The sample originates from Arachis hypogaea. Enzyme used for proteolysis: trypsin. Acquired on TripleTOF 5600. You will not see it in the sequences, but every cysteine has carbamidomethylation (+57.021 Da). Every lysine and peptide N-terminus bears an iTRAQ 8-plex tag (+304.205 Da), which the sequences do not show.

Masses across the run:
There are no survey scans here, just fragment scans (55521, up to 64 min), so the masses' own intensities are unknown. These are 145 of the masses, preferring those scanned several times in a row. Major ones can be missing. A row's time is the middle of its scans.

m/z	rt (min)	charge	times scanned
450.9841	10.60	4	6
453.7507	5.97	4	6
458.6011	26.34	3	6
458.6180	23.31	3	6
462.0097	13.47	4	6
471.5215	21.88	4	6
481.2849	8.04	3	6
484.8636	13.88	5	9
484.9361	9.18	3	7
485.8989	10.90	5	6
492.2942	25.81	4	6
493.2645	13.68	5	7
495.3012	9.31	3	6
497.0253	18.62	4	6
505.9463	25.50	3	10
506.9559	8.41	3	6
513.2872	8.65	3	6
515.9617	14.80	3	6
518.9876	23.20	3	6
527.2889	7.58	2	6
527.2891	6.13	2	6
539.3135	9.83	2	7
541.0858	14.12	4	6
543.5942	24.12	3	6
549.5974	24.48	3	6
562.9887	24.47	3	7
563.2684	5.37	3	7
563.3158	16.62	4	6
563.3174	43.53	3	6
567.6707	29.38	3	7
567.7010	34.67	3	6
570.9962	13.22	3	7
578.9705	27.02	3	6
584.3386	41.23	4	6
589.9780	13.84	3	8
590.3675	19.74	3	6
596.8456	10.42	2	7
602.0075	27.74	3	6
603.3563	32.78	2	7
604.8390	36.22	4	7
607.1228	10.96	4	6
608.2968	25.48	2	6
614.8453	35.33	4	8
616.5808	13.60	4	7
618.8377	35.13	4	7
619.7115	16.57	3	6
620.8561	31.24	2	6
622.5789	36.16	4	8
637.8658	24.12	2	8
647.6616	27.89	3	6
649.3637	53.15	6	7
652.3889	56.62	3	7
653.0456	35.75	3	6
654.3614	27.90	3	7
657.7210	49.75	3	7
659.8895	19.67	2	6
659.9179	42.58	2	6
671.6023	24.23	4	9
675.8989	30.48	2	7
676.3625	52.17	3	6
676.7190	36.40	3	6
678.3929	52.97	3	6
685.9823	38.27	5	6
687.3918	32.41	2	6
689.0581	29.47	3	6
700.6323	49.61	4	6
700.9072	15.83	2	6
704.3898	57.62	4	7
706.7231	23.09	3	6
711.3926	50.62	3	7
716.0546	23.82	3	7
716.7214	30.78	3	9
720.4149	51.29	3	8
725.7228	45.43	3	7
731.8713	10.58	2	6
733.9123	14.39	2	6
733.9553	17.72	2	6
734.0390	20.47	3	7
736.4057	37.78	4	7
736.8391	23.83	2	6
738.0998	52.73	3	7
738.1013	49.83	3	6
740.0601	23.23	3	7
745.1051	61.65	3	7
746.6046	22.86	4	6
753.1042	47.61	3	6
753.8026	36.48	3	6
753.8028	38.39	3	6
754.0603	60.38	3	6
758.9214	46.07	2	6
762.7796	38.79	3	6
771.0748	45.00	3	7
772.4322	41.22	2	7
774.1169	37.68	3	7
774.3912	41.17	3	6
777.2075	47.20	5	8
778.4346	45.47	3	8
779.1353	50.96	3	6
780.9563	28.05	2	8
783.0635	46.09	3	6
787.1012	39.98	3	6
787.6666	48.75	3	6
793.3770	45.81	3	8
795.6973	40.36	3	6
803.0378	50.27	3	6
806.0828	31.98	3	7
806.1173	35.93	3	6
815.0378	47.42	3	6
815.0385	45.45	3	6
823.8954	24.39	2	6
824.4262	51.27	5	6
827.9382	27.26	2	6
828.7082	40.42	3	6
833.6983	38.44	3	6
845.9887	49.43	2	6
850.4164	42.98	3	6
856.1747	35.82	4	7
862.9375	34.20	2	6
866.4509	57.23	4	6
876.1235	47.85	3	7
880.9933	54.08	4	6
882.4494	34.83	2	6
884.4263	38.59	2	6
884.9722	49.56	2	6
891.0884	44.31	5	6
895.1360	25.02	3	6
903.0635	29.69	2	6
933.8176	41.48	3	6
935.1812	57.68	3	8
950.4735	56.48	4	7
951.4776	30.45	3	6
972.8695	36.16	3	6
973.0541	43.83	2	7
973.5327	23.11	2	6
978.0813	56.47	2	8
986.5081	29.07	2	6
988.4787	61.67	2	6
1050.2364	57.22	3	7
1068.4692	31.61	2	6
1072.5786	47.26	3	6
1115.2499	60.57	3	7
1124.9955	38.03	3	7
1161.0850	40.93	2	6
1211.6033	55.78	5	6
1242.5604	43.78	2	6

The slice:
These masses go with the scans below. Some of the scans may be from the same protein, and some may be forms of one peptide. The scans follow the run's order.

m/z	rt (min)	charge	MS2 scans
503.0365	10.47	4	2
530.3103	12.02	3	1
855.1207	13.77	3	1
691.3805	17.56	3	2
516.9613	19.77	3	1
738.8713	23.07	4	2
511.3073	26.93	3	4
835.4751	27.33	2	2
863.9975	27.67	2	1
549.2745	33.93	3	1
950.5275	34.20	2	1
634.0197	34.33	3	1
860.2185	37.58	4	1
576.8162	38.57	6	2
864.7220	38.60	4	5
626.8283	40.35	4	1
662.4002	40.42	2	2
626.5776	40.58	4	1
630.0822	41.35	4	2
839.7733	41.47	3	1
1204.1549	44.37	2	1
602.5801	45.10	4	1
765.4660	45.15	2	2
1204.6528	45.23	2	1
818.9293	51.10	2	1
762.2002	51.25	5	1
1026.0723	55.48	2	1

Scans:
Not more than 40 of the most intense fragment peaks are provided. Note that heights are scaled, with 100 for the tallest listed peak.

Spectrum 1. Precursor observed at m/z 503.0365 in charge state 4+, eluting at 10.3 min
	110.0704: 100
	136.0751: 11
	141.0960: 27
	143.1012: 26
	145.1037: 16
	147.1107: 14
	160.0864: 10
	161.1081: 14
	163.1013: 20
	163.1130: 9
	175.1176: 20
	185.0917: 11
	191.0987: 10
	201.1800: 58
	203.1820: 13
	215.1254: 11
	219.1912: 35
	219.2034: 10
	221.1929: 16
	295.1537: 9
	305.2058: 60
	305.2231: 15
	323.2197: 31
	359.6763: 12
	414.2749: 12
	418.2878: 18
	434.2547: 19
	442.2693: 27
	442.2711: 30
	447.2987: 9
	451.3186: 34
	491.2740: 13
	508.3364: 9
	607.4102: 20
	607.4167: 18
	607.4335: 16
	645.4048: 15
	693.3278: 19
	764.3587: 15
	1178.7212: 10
Assignment: HM[Oxidation]EIITEIDKR, probability 99%
Source protein: Alpha-1,4 glucan phosphorylase (Ahy_A01g004455, A0A445EW60)
Fragment assignments: [(110.0704, "imm H"), (175.1176, "y1"), (295.1537, "b2++"), (359.6763, "b3++"), (414.2749, "a1"), (442.2711, "b1"), (607.4167, "y2"), (1178.7212, "y7")]

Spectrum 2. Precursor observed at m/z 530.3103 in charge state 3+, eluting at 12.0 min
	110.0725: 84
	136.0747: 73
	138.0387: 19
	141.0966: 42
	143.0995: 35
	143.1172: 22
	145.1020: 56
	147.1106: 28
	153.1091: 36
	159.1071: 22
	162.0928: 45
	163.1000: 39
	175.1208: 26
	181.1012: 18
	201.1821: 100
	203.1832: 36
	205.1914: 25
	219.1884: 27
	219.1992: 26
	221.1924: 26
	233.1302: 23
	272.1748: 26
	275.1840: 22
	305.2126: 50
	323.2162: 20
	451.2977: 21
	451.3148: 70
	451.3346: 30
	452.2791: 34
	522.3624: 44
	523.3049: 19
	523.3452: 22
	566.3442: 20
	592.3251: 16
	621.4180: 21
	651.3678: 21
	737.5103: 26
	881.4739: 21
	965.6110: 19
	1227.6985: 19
Assignment: GTTDAFAVAK, probability 45%; else anything else, probability 55%
Source protein: C2 domain-containing protein (Ahy_B10g106115, A0A444XA66), if the peptide is right
Fragment assignments: [(305.2126, "whole tag"), (451.3148, "y1"), (522.3624, "y2"), (621.4180, "y3"), (1227.6985, "y9")]

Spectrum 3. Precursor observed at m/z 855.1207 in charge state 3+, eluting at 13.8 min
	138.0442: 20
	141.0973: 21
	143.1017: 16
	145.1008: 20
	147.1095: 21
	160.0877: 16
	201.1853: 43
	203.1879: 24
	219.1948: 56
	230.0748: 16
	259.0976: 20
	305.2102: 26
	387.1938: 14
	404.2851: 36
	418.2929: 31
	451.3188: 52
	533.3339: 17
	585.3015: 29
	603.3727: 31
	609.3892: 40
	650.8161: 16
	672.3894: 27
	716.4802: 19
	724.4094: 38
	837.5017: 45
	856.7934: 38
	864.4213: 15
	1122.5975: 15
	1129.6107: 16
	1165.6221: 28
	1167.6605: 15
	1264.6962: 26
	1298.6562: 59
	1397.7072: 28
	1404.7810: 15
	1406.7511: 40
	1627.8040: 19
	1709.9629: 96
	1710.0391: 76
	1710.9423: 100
Assignment: none found

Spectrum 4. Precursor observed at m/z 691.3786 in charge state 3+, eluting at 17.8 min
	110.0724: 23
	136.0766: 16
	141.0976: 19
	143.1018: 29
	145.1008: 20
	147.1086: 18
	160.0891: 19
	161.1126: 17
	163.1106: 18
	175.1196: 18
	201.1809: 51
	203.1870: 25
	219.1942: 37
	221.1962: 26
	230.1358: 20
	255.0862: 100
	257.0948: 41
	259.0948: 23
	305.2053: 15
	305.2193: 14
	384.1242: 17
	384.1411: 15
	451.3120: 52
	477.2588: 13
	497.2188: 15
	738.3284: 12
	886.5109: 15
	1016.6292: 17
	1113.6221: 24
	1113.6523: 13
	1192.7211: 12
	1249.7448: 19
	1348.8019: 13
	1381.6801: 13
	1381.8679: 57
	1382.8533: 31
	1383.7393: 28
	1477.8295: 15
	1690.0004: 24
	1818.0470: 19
Assignment: no confident match

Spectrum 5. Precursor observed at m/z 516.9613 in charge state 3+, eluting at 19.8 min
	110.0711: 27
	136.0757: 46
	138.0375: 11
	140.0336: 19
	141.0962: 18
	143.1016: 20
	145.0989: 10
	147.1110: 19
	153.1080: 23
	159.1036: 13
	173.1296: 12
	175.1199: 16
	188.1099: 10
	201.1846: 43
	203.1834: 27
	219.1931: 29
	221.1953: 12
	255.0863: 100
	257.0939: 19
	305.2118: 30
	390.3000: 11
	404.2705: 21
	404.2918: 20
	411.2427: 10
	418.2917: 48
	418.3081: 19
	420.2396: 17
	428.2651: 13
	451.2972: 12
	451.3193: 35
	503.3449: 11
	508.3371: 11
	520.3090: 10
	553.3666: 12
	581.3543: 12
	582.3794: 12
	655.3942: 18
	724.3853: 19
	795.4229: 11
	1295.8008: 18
Assignment: SGAFGAVGAVPGVR, probability 70%; else anything else, probability 30%
Source protein: Threonine aspartase (Ahy_B02g057236, A0A445AB83), if the peptide is right
Fragment assignments: [(175.1199, "y1"), (411.2427, "y4-NH3"), (428.2651, "y4"), (520.3090, "b3"), (581.3543, "y6-NH3"), (655.3942, "y7"), (724.3853, "b5"), (795.4229, "b6")]

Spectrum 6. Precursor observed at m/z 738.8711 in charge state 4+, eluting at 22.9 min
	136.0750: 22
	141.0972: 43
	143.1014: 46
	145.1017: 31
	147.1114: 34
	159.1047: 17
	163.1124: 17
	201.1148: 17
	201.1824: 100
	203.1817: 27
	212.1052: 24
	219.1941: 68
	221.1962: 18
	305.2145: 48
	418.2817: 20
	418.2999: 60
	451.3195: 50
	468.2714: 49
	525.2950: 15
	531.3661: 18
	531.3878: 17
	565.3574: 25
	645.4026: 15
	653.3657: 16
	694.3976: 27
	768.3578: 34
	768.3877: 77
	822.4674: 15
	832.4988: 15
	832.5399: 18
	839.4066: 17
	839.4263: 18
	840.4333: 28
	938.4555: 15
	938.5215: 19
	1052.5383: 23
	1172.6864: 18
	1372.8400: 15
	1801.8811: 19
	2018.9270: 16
Assignment: unassigned

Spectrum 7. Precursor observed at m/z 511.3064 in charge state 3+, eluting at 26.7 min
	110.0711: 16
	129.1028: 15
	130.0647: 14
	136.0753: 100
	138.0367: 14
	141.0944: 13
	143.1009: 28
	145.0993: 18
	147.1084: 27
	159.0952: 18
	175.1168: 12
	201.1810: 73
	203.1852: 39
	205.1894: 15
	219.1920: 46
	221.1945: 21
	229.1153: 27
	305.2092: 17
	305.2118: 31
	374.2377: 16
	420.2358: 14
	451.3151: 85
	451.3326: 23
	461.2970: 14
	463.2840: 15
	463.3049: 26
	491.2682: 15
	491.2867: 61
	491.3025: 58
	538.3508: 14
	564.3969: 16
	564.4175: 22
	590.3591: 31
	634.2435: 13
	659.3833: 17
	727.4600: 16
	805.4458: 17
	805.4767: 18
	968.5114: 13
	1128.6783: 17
Assignment: WVSQYIK, probability 99%
Source protein: small monomeric GTPase (Ahy_Scaffold6g108141, A0A444WPT5)
Fragment assignments: [(136.0753, "imm Y"), (305.2118, "whole tag"), (451.3151, "y1"), (491.2867, "b1"), (564.3969, "y2"), (590.3591, "b2"), (659.3833, "b3-H2O"), (727.4600, "y3"), (805.4458, "b4"), (968.5114, "b5")]

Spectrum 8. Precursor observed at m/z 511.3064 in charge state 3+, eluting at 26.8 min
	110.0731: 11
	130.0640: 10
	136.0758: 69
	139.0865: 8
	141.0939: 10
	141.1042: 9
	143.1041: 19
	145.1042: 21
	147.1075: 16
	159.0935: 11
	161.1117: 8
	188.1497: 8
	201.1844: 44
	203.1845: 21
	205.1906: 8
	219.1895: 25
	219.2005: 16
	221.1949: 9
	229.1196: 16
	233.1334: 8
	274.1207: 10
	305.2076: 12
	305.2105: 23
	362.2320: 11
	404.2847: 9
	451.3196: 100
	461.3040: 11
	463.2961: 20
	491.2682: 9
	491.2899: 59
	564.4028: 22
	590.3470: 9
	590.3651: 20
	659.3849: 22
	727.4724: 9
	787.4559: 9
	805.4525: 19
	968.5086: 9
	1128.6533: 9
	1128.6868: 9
Same precursor as scan 7 and at about the same time. Shared peaks include scan 7's b1, b2, b4, b5, y1, y2 and y3.
Assignment: WVSQYIK, probability 98%
Source protein: small monomeric GTPase (Ahy_Scaffold6g108141, A0A444WPT5)
Fragment assignments: [(136.0758, "imm Y"), (159.0935, "imm W"), (305.2105, "whole tag"), (451.3196, "y1"), (463.2961, "a1"), (491.2899, "b1"), (564.4028, "y2"), (590.3651, "b2"), (659.3849, "b3-H2O"), (727.4724, "y3"), (787.4559, "b4-H2O"), (805.4525, "b4"), (968.5086, "b5")]

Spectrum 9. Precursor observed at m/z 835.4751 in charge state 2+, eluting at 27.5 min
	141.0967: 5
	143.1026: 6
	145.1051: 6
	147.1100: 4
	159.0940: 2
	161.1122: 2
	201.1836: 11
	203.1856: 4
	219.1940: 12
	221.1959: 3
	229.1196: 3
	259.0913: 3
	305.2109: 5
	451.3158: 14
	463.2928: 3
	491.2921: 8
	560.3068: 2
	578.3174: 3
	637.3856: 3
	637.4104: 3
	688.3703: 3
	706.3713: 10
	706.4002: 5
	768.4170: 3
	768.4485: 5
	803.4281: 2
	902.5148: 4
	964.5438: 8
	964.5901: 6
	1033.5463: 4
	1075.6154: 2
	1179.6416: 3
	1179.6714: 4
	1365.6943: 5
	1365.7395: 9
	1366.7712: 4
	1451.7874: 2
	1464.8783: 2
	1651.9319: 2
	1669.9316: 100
Assignment: WSQPVMWK, probability 99%
Source protein: Alpha-1,4 glucan phosphorylase (Ahy_A01g004455, A0A445EW60)
Fragment assignments: [(159.0940, "imm W"), (305.2109, "whole tag"), (451.3158, "y1"), (463.2928, "a1"), (491.2921, "b1"), (560.3068, "b2-H2O"), (578.3174, "b2"), (637.3856, "y2"), (688.3703, "b3-H2O"), (706.3713, "b3"), (768.4485, "y3"), (803.4281, "b4"), (902.5148, "b5"), (964.5438, "y5"), (1033.5463, "b6"), (1179.6416, "y7"), (1669.9316, "precursor")]

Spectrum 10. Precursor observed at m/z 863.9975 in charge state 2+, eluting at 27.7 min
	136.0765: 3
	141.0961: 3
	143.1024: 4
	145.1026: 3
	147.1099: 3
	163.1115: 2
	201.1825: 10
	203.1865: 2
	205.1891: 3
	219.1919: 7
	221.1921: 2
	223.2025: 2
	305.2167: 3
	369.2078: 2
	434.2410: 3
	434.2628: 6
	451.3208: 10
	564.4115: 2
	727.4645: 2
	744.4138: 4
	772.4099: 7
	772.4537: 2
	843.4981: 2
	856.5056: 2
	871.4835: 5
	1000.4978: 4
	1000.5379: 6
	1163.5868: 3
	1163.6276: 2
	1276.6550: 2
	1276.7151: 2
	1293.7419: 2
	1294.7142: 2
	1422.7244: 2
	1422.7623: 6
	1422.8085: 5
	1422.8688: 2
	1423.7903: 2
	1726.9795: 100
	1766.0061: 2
Assignment: EASQNIESLK, probability 35%; else anything else, probability 65%
Source protein: ADP-ribosyl cyclase/cyclic ADP-ribose hydrolase (DS421_19g659740, A0A6B9V9U1), if the peptide is right
Fragment assignments: [(305.2167, "whole tag"), (434.2628, "b1"), (451.3208, "y1"), (564.4115, "y2"), (1163.5868, "b8"), (1276.6550, "b9"), (1276.7151, "y9-NH3"), (1293.7419, "y9")]

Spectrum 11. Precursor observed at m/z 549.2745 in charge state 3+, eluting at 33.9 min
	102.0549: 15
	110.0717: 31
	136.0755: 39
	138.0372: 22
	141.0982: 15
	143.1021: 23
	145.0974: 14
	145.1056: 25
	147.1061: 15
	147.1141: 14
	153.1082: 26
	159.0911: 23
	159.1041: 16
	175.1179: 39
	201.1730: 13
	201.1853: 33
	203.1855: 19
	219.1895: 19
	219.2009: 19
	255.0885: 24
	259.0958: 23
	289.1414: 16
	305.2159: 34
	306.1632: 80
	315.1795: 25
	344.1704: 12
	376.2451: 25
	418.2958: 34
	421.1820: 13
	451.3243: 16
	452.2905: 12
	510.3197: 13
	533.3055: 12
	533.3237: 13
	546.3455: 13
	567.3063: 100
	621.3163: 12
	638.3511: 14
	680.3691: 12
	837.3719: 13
Assignment: FDLESELSN[Deamidated]MR, probability 99%
Source protein: Alpha-1,4 glucan phosphorylase (Ahy_A01g004455, A0A445EW60)
Fragment assignments: [(102.0549, "imm E"), (175.1179, "y1"), (306.1632, "y2"), (421.1820, "y3"), (567.3063, "b2"), (837.3719, "y7")]

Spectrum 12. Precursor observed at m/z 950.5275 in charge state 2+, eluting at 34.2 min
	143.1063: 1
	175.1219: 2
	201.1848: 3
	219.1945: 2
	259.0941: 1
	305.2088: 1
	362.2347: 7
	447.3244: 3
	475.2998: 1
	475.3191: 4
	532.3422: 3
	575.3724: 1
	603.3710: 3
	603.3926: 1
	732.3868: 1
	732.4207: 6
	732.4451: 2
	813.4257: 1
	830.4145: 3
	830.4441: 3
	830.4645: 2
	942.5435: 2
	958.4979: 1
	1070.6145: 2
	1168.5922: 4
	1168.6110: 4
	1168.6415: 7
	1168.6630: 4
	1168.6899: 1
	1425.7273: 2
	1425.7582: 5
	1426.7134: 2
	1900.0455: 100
Assignment: GIGAEPIQPLWCVR, probability 99%
Source protein: Beta-hexosaminidase (Ahy_B08g091017, A0A444Y171)
Fragment assignments: [(175.1219, "y1"), (362.2347, "b1"), (447.3244, "a2"), (475.3191, "b2"), (532.3422, "b3"), (603.3710, "b4"), (732.4207, "b5"), (830.4441, "y6"), (942.5435, "b7"), (958.4979, "y7"), (1070.6145, "b8"), (1168.6415, "y9"), (1425.7273, "y12"), (1900.0455, "precursor")]

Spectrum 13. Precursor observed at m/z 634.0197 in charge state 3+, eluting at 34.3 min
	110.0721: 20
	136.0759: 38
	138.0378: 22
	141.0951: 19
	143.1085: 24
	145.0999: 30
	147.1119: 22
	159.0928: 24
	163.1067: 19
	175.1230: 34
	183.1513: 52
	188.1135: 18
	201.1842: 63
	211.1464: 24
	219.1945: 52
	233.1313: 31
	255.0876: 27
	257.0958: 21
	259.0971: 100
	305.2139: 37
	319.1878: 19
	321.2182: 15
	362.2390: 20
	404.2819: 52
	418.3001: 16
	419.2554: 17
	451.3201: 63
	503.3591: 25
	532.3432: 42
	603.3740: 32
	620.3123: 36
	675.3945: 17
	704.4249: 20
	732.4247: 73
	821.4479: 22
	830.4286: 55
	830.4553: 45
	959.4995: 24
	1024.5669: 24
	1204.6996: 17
Same neutral mass as scan 12, at another charge and at about the same time. Shared peaks include that scan's b1, b3, b4, b5, y1 and y6.
Assignment: GIGAEPIQPLWCVR, probability 90%
Source protein: Beta-hexosaminidase (Ahy_B08g091017, A0A444Y171)
Fragment assignments: [(159.0928, "imm W"), (175.1230, "y1"), (305.2139, "whole tag"), (362.2390, "b1"), (532.3432, "b3"), (603.3740, "b4"), (620.3123, "y4"), (704.4249, "a5"), (732.4247, "b5"), (830.4286, "y6")]

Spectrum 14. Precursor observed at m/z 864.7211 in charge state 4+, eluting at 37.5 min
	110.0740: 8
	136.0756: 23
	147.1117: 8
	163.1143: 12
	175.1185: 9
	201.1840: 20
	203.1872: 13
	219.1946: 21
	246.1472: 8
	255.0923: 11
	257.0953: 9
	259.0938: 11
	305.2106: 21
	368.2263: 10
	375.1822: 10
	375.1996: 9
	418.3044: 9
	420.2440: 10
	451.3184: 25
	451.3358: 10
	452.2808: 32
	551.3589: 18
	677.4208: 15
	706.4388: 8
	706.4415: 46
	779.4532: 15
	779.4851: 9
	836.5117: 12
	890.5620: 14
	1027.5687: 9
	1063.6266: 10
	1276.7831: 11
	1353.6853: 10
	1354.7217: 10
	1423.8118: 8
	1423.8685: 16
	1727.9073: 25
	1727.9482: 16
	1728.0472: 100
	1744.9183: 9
Assignment: TTGIVLDSGDGVSHTVPIYEGYALPHAILR, probability 60%; else anything else, probability 40%
Source protein: Actin (Ahy_A10g050757, A0A445BAE6), if the peptide is right
Fragment assignments: [(110.0740, "imm H"), (136.0756, "imm Y"), (175.1185, "y1"), (677.4208, "b4"), (706.4388, "y6"), (890.5620, "y8"), (1027.5687, "b18++"), (1744.9183, "b15")]

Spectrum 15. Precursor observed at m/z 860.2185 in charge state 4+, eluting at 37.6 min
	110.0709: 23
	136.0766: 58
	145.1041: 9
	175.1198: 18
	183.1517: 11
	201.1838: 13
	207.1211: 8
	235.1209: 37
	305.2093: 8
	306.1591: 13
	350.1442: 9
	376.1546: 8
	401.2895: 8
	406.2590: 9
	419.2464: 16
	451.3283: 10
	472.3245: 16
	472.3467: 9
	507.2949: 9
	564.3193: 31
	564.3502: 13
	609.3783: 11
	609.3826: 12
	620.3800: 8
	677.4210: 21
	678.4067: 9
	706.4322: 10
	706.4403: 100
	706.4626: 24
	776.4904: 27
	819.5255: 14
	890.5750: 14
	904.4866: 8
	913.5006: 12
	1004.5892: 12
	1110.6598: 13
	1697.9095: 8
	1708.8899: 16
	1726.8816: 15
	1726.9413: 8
Assignment: TTGIVLDSGD[Dehydrated]GVSHTVPIYEGYALPHAILR, probability 25%; else anything else, probability 75%
Source protein: Actin (Ahy_A10g050757, A0A445BAE6), if the peptide is right
Fragment assignments: [(110.0709, "imm H"), (136.0766, "imm Y"), (175.1198, "y1"), (235.1209, "PH internal"), (306.1591, "PHA internal"), (401.2895, "y3"), (406.2590, "b1"), (472.3245, "y4"), (564.3193, "b3"), (609.3826, "y5"), (677.4210, "b4"), (706.4322, "y6"), (776.4904, "b5"), (819.5255, "y7"), (904.4866, "b16-H2O++"), (913.5006, "b16++"), (1004.5892, "b7"), (1110.6598, "y10"), (1708.8899, "b15-H2O"), (1726.8816, "b15")]

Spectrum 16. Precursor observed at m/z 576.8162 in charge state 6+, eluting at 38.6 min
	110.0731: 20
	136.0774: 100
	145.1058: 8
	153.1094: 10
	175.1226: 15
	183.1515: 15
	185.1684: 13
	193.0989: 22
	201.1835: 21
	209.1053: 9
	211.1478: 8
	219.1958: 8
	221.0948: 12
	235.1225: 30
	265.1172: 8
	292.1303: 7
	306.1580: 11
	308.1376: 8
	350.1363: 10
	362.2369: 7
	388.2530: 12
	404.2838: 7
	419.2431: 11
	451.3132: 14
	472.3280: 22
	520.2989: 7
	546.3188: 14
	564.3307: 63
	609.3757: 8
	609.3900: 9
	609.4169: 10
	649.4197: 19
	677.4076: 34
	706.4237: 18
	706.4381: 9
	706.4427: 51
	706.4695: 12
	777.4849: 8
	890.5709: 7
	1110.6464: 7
Assignment: TTGIVLDSGDGVSHTVPIYEGYALPHAILR, probability 60%; else anything else, probability 40%
Source protein: Actin (Ahy_A10g050757, A0A445BAE6), if the peptide is right
Fragment assignments: [(110.0731, "imm H"), (136.0774, "imm Y"), (193.0989, "GY-CO internal"), (209.1053, "HA internal"), (221.0948, "GY internal"), (292.1303, "GYA internal"), (306.1580, "PHA internal"), (350.1363, "YEG internal"), (419.2431, "ALPH internal"), (472.3280, "y4"), (546.3188, "b3-H2O"), (564.3307, "b3"), (609.3900, "y5"), (649.4197, "a4"), (677.4076, "b4"), (706.4381, "y6"), (890.5709, "y8"), (1110.6464, "y10")]

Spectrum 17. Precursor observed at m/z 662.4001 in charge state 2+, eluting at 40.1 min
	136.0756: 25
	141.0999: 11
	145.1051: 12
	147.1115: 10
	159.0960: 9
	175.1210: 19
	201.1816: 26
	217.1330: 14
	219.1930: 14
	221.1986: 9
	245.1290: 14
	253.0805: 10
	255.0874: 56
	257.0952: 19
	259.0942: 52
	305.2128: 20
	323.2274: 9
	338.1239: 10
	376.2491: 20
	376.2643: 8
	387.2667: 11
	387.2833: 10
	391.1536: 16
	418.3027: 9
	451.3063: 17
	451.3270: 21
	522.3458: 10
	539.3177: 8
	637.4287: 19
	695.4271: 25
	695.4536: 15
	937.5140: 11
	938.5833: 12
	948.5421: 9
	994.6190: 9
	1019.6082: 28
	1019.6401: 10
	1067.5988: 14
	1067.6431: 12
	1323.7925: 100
Assignment: AYVIADVLR, probability 90%
Source protein: Uncharacterized protein (Ahy_A10g051306, A0A445BCG2)
Fragment assignments: [(136.0756, "imm Y"), (175.1210, "y1"), (305.2128, "whole tag"), (376.2491, "b1"), (387.2667, "y3"), (539.3177, "b2"), (937.5140, "b6"), (948.5421, "y8"), (1323.7925, "precursor")]

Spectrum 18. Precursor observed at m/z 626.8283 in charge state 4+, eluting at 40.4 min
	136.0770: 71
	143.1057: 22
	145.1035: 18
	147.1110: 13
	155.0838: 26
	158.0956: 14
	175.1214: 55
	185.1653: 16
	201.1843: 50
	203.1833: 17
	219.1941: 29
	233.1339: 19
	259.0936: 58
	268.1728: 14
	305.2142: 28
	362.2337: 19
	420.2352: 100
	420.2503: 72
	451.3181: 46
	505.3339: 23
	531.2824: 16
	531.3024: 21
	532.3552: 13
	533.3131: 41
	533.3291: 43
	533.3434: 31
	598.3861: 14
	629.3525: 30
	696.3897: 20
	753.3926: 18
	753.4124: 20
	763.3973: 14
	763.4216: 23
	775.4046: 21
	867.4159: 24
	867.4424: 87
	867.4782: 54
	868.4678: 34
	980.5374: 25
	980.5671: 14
Assignment: DLYGNIVLSGGSTM[Oxidation]FPGIADR selected as M+1, probability 90%
Source protein: Actin (Ahy_A10g050757, A0A445BAE6)
Fragment assignments: [(136.0770, "imm Y"), (175.1214, "y1"), (305.2142, "whole tag"), (420.2352, "b1"), (505.3339, "a2"), (531.2824, "y5"), (533.3291, "b2"), (696.3897, "b3"), (753.4124, "b4"), (775.4046, "y7"), (867.4424, "b5"), (980.5374, "b6")]

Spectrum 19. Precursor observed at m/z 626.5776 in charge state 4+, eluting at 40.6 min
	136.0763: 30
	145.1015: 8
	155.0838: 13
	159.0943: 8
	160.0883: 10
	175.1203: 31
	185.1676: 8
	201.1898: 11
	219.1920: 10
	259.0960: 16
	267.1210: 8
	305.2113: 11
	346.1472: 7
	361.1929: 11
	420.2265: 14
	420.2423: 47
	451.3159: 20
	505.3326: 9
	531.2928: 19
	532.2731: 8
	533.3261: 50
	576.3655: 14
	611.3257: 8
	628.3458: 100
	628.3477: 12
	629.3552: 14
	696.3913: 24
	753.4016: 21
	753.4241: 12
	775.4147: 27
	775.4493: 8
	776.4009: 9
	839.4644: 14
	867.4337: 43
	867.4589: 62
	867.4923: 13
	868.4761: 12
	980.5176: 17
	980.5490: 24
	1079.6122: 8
Assignment: DLYGNIVLSGGSTM[Oxidation]FPGIADR, probability 99%
Source protein: Actin (Ahy_A10g050757, A0A445BAE6)
Fragment assignments: [(136.0763, "imm Y"), (155.0838, "PG internal"), (175.1203, "y1"), (420.2423, "b1"), (505.3326, "a2"), (531.2928, "y5"), (533.3261, "b2"), (628.3458, "y6"), (696.3913, "b3"), (775.4147, "y7"), (839.4644, "a5"), (867.4337, "y17-NH3++"), (867.4589, "b5"), (980.5490, "b6"), (1079.6122, "b7")]

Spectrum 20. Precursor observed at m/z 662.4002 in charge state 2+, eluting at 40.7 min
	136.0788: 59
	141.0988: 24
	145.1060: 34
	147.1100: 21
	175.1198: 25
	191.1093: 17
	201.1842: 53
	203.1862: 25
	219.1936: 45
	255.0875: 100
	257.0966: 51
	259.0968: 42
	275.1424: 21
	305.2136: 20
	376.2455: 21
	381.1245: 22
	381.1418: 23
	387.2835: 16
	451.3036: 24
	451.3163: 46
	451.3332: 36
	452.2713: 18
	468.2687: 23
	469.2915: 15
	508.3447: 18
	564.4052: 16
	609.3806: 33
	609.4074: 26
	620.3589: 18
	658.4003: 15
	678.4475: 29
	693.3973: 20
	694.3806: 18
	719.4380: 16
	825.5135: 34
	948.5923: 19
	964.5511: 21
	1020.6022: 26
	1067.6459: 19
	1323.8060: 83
Assignment: AYVIADVLR, probability 55%; else AM[Oxidation]VALSALAR selected as M+1, probability 5%; else anything else, probability 40%
Source protein: Uncharacterized protein (Ahy_A10g051306, A0A445BCG2), if the peptide is right
Fragment assignments (first sequence): [(175.1198, "y1"), (305.2136, "whole tag"), (376.2455, "b1"), (620.3589, "b3-H2O")]

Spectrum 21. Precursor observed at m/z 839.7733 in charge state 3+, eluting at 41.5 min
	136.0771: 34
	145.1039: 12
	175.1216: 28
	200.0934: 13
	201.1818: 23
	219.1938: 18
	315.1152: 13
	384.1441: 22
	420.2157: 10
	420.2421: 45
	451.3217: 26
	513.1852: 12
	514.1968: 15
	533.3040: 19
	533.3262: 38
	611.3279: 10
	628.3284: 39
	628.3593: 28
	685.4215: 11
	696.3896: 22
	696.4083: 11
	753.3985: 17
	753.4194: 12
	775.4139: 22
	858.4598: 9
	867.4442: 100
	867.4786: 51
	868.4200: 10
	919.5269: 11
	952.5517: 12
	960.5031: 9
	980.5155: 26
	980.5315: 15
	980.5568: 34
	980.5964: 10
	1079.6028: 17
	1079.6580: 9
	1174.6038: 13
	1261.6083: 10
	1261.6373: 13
Assignment: DLYGNIVLSGGTTM[Oxidation]FPGIADR, probability 90%
Source protein: a variant or close relative of Actin (Ahy_A10g050757, A0A445BAE6)
Fragment assignments: [(136.0771, "imm Y"), (175.1216, "y1"), (420.2421, "b1"), (533.3262, "b2"), (696.3896, "b3"), (753.3985, "b4"), (775.4139, "y7"), (867.4442, "b5"), (980.5315, "b6"), (1079.6028, "b7")]

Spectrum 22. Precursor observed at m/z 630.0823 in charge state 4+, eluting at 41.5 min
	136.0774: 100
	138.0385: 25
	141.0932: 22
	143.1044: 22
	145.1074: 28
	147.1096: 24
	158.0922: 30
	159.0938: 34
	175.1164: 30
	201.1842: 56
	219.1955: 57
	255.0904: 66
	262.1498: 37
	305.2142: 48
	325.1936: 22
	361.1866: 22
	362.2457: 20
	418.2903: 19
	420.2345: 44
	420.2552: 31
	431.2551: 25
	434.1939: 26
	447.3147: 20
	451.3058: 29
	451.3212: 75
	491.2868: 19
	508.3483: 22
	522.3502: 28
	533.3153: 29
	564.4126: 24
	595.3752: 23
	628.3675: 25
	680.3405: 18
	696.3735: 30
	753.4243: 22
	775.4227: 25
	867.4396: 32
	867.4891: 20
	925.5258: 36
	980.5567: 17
Same neutral mass as scan 21, at another charge and at about the same time. The peaks in common include that scan's b1, b2, b3, b5 and y1.
Assignment: DLYGNIVLSGGTTM[Oxidation]FPGIADR, probability 90%
Source protein: a variant or close relative of Actin (Ahy_A10g050757, A0A445BAE6)
Fragment assignments: [(158.0922, "y1-NH3"), (175.1164, "y1"), (420.2345, "b1"), (533.3153, "b2"), (696.3735, "b3"), (867.4396, "b5")]

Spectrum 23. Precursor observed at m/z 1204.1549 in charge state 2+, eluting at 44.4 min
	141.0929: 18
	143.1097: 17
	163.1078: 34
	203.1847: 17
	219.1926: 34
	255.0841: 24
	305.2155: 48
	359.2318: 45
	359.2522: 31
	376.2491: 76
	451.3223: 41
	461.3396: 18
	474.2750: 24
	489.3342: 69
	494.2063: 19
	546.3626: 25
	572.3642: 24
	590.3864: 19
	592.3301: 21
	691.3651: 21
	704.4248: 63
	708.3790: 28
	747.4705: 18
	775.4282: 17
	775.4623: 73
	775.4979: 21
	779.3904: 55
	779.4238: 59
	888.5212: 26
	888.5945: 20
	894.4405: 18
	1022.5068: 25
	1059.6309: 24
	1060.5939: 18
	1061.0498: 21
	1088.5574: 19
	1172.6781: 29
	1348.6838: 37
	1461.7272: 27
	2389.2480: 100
Assignment: ALTNAIGNLNVQDAYADALR, probability 99%
Source protein: Alpha-1,4 glucan phosphorylase (Ahy_A01g004455, A0A445EW60)
Fragment assignments: [(305.2155, "whole tag"), (376.2491, "b1"), (461.3396, "a2"), (474.2750, "y4"), (489.3342, "b2"), (572.3642, "b3-H2O"), (590.3864, "b3"), (704.4248, "b4"), (708.3790, "y6"), (747.4705, "a5"), (775.4623, "b5"), (779.3904, "y7"), (894.4405, "y8"), (1022.5068, "y9"), (1059.6309, "b8"), (1172.6781, "b9"), (1348.6838, "y12")]

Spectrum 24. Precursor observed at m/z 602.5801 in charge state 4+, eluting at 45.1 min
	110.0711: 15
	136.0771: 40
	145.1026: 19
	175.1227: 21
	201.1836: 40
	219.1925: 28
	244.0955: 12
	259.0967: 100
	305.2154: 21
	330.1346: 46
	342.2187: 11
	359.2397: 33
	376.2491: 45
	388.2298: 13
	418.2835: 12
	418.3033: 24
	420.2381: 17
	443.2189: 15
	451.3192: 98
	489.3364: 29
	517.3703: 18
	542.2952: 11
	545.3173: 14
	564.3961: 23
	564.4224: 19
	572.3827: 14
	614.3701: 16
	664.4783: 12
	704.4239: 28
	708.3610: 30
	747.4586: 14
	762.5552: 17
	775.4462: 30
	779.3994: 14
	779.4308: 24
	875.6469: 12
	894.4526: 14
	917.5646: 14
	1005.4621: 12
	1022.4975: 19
The same neutral mass as scan 23, in a different charge state. Recurring here: scan 23's b1, b2, b4, b5, y7 and y9.
Assignment: ALTNAIGNLNVQDAYADALR, probability 90%
Source protein: Alpha-1,4 glucan phosphorylase (Ahy_A01g004455, A0A445EW60)
Fragment assignments: [(136.0771, "imm Y"), (342.2187, "y3-NH3"), (359.2397, "y3"), (376.2491, "b1"), (489.3364, "b2"), (704.4239, "b4"), (708.3610, "y6"), (775.4462, "b5"), (779.3994, "y7"), (1005.4621, "y9-NH3"), (1022.4975, "y9")]

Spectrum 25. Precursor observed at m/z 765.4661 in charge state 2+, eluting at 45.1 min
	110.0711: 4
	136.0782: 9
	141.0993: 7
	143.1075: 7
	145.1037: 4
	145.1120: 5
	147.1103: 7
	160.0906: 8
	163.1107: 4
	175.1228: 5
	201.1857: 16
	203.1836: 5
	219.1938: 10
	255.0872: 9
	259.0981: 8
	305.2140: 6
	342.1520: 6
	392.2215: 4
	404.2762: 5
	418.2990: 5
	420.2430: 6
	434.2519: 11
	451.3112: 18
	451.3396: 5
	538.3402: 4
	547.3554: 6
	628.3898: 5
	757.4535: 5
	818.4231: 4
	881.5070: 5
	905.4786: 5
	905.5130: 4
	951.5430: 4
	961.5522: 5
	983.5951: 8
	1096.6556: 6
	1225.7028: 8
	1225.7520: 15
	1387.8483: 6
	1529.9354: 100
Assignment: EILLEVLGPSR, probability 75%; else ELNAIFSK, probability 10%; else anything else, probability 15%
Source protein: peptidylprolyl isomerase (DS421_19g635370, A0A6B9V2B3), if the peptide is right
Fragment assignments (first sequence): [(305.2140, "whole tag"), (434.2519, "b1"), (628.3898, "y6"), (983.5951, "y9"), (1096.6556, "y10")]

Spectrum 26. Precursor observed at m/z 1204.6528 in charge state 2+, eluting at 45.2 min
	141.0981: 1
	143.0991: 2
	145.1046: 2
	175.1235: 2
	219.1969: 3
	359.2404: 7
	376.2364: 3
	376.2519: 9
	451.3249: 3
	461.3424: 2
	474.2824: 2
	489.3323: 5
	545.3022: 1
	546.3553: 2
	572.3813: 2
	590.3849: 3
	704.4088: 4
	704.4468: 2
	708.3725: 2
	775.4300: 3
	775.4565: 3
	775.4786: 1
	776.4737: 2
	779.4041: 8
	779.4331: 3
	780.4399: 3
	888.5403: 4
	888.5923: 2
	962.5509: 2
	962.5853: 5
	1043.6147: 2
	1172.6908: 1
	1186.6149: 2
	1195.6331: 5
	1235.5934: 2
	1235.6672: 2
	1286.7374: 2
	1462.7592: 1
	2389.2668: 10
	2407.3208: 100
Assignment: ALTNAIGNLNVQDAYADALR selected as M+1, probability 99%
Source protein: Alpha-1,4 glucan phosphorylase (Ahy_A01g004455, A0A445EW60)
Fragment assignments: [(359.2404, "y3"), (376.2519, "b1"), (461.3424, "a2"), (489.3323, "b2"), (545.3022, "y5"), (572.3813, "b3-H2O"), (590.3849, "b3"), (708.3725, "y6"), (775.4565, "b5"), (779.4041, "y7"), (888.5403, "b6"), (1172.6908, "b9"), (1195.6331, "precursor-NH3++"), (1235.5934, "y11"), (1286.7374, "b10")]

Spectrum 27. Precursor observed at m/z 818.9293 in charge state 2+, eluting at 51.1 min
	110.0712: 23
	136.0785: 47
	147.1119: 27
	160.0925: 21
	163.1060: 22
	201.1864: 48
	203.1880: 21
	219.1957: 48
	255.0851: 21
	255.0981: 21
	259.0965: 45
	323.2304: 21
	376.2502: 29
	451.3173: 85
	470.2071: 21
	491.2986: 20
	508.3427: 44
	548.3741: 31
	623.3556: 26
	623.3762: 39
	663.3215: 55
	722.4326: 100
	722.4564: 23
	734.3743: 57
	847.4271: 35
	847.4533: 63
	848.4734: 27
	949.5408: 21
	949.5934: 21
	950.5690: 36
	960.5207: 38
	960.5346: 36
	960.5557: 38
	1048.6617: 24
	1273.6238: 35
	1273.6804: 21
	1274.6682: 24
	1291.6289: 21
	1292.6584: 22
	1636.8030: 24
Assignment: no confident match

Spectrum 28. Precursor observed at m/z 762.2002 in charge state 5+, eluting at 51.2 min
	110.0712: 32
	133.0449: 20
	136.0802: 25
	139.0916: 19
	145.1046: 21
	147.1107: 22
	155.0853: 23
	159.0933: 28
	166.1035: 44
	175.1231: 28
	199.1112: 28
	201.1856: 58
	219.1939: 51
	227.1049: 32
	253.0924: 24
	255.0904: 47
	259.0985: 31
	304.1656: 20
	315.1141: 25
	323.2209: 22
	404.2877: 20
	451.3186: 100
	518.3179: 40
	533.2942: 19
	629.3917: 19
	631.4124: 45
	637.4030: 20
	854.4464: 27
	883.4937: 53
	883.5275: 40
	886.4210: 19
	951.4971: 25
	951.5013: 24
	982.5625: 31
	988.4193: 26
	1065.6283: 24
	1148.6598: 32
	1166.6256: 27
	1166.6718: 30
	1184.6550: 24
Assignment: NVIHDVTTLFPEPFYHAGADEVVPGCWK, probability 90%
Source protein: Beta-hexosaminidase (Ahy_B08g091017, A0A444Y171)
Fragment assignments: [(110.0712, "imm H"), (159.0933, "imm W"), (315.1141, "PGC internal"), (451.3186, "y1"), (518.3179, "b2"), (631.4124, "b3"), (637.4030, "y2"), (854.4464, "y4"), (883.4937, "b5"), (951.5013, "y5"), (982.5625, "b6"), (1184.6550, "b8")]

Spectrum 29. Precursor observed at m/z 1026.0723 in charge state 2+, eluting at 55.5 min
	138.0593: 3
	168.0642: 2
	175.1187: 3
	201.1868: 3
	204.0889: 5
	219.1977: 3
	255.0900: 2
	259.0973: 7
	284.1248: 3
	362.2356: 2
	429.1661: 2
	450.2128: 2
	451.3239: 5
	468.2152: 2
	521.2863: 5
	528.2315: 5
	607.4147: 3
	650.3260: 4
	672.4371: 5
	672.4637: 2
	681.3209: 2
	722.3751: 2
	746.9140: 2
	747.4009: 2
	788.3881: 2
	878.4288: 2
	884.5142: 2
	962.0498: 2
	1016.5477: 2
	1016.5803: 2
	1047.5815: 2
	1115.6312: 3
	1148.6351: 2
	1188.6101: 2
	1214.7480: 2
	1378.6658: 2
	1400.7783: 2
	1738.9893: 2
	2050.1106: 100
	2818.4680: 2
Assignment: TDEWVTNLDLLTGLR selected as M+1, probability 70%; else anything else, probability 30%
Source protein: Alpha-1,4 glucan phosphorylase (Ahy_A01g004455, A0A445EW60), if the peptide is right
Fragment assignments: [(175.1187, "y1"), (521.2863, "b2"), (650.3260, "b3"), (672.4371, "y6"), (1016.5477, "precursor-H2O++"), (1115.6312, "y10"), (1378.6658, "b9"), (1400.7783, "y12"), (2050.1106, "precursor")]

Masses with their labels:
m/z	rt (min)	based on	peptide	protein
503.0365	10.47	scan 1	HM[Oxidation]EIITEIDKR	Alpha-1,4 glucan phosphorylase (A0A445EW60)
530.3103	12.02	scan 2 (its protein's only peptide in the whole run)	GTTDAFAVAK (only a guess)	C2 domain-containing protein (A0A444XA66), if the peptide is right (rests on one peptide)
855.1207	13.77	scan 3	unassigned	-
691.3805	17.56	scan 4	unassigned	-
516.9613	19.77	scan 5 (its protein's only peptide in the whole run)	SGAFGAVGAVPGVR (uncertain)	Threonine aspartase (A0A445AB83), if the peptide is right (rests on one peptide)
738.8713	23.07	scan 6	unassigned	-
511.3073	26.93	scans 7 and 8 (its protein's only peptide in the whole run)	WVSQYIK	small monomeric GTPase (A0A444WPT5) (rests on one peptide)
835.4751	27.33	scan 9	WSQPVMWK	Alpha-1,4 glucan phosphorylase (A0A445EW60)
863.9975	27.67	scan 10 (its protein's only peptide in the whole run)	EASQNIESLK (only a guess)	ADP-ribosyl cyclase/cyclic ADP-ribose hydrolase (A0A6B9V9U1), if the peptide is right (rests on one peptide)
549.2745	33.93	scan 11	FDLESELSN[Deamidated]MR	Alpha-1,4 glucan phosphorylase (A0A445EW60)
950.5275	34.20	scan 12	GIGAEPIQPLWCVR	Beta-hexosaminidase (A0A444Y171)
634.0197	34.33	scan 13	GIGAEPIQPLWCVR	Beta-hexosaminidase (A0A444Y171)
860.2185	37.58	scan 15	TTGIVLDSGD[Dehydrated]GVSHTVPIYEGYALPHAILR (only a guess)	Actin (A0A445BAE6), if the peptide is right
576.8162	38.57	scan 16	TTGIVLDSGDGVSHTVPIYEGYALPHAILR (uncertain)	Actin (A0A445BAE6), if the peptide is right
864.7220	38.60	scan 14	TTGIVLDSGDGVSHTVPIYEGYALPHAILR (uncertain)	Actin (A0A445BAE6), if the peptide is right
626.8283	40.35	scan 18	DLYGNIVLSGGSTM[Oxidation]FPGIADR selected as M+1	Actin (A0A445BAE6)
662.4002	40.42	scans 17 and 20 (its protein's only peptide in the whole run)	AYVIADVLR	Uncharacterized protein (A0A445BCG2) (rests on one peptide)
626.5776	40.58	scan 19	DLYGNIVLSGGSTM[Oxidation]FPGIADR	Actin (A0A445BAE6)
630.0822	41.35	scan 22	DLYGNIVLSGGTTM[Oxidation]FPGIADR	a variant or close relative of Actin (A0A445BAE6)
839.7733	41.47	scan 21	DLYGNIVLSGGTTM[Oxidation]FPGIADR	a variant or close relative of Actin (A0A445BAE6)
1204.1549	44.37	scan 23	ALTNAIGNLNVQDAYADALR	Alpha-1,4 glucan phosphorylase (A0A445EW60)
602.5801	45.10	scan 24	ALTNAIGNLNVQDAYADALR	Alpha-1,4 glucan phosphorylase (A0A445EW60)
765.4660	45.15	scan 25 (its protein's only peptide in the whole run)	EILLEVLGPSR (uncertain)	peptidylprolyl isomerase (A0A6B9V2B3), if the peptide is right (rests on one peptide)
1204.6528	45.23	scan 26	ALTNAIGNLNVQDAYADALR selected as M+1	Alpha-1,4 glucan phosphorylase (A0A445EW60)
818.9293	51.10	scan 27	unassigned	-
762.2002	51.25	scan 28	NVIHDVTTLFPEPFYHAGADEVVPGCWK	Beta-hexosaminidase (A0A444Y171)
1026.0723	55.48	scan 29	TDEWVTNLDLLTGLR selected as M+1 (uncertain)	Alpha-1,4 glucan phosphorylase (A0A445EW60), if the peptide is right

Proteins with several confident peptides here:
- Scans 1, 9, 11, 23, 24 and 26: 4 peptides of Alpha-1,4 glucan phosphorylase (Ahy_A01g004455, A0A445EW60). These scans cover residues 106-125, 398-405, 410-420 and 430-440 of its 850 residues. Scan 29 may belong here too.
- Scans 12, 13 and 28: 2 peptides of Beta-hexosaminidase (Ahy_B08g091017, A0A444Y171). These scans cover residues 330-357 and 568-581 of its 592 residues.
- Scans 18, 19, 21 and 22: 2 peptides of Actin (Ahy_A10g050757, A0A445BAE6) or of its close relatives. Scans 14, 15 and 16 may belong here too.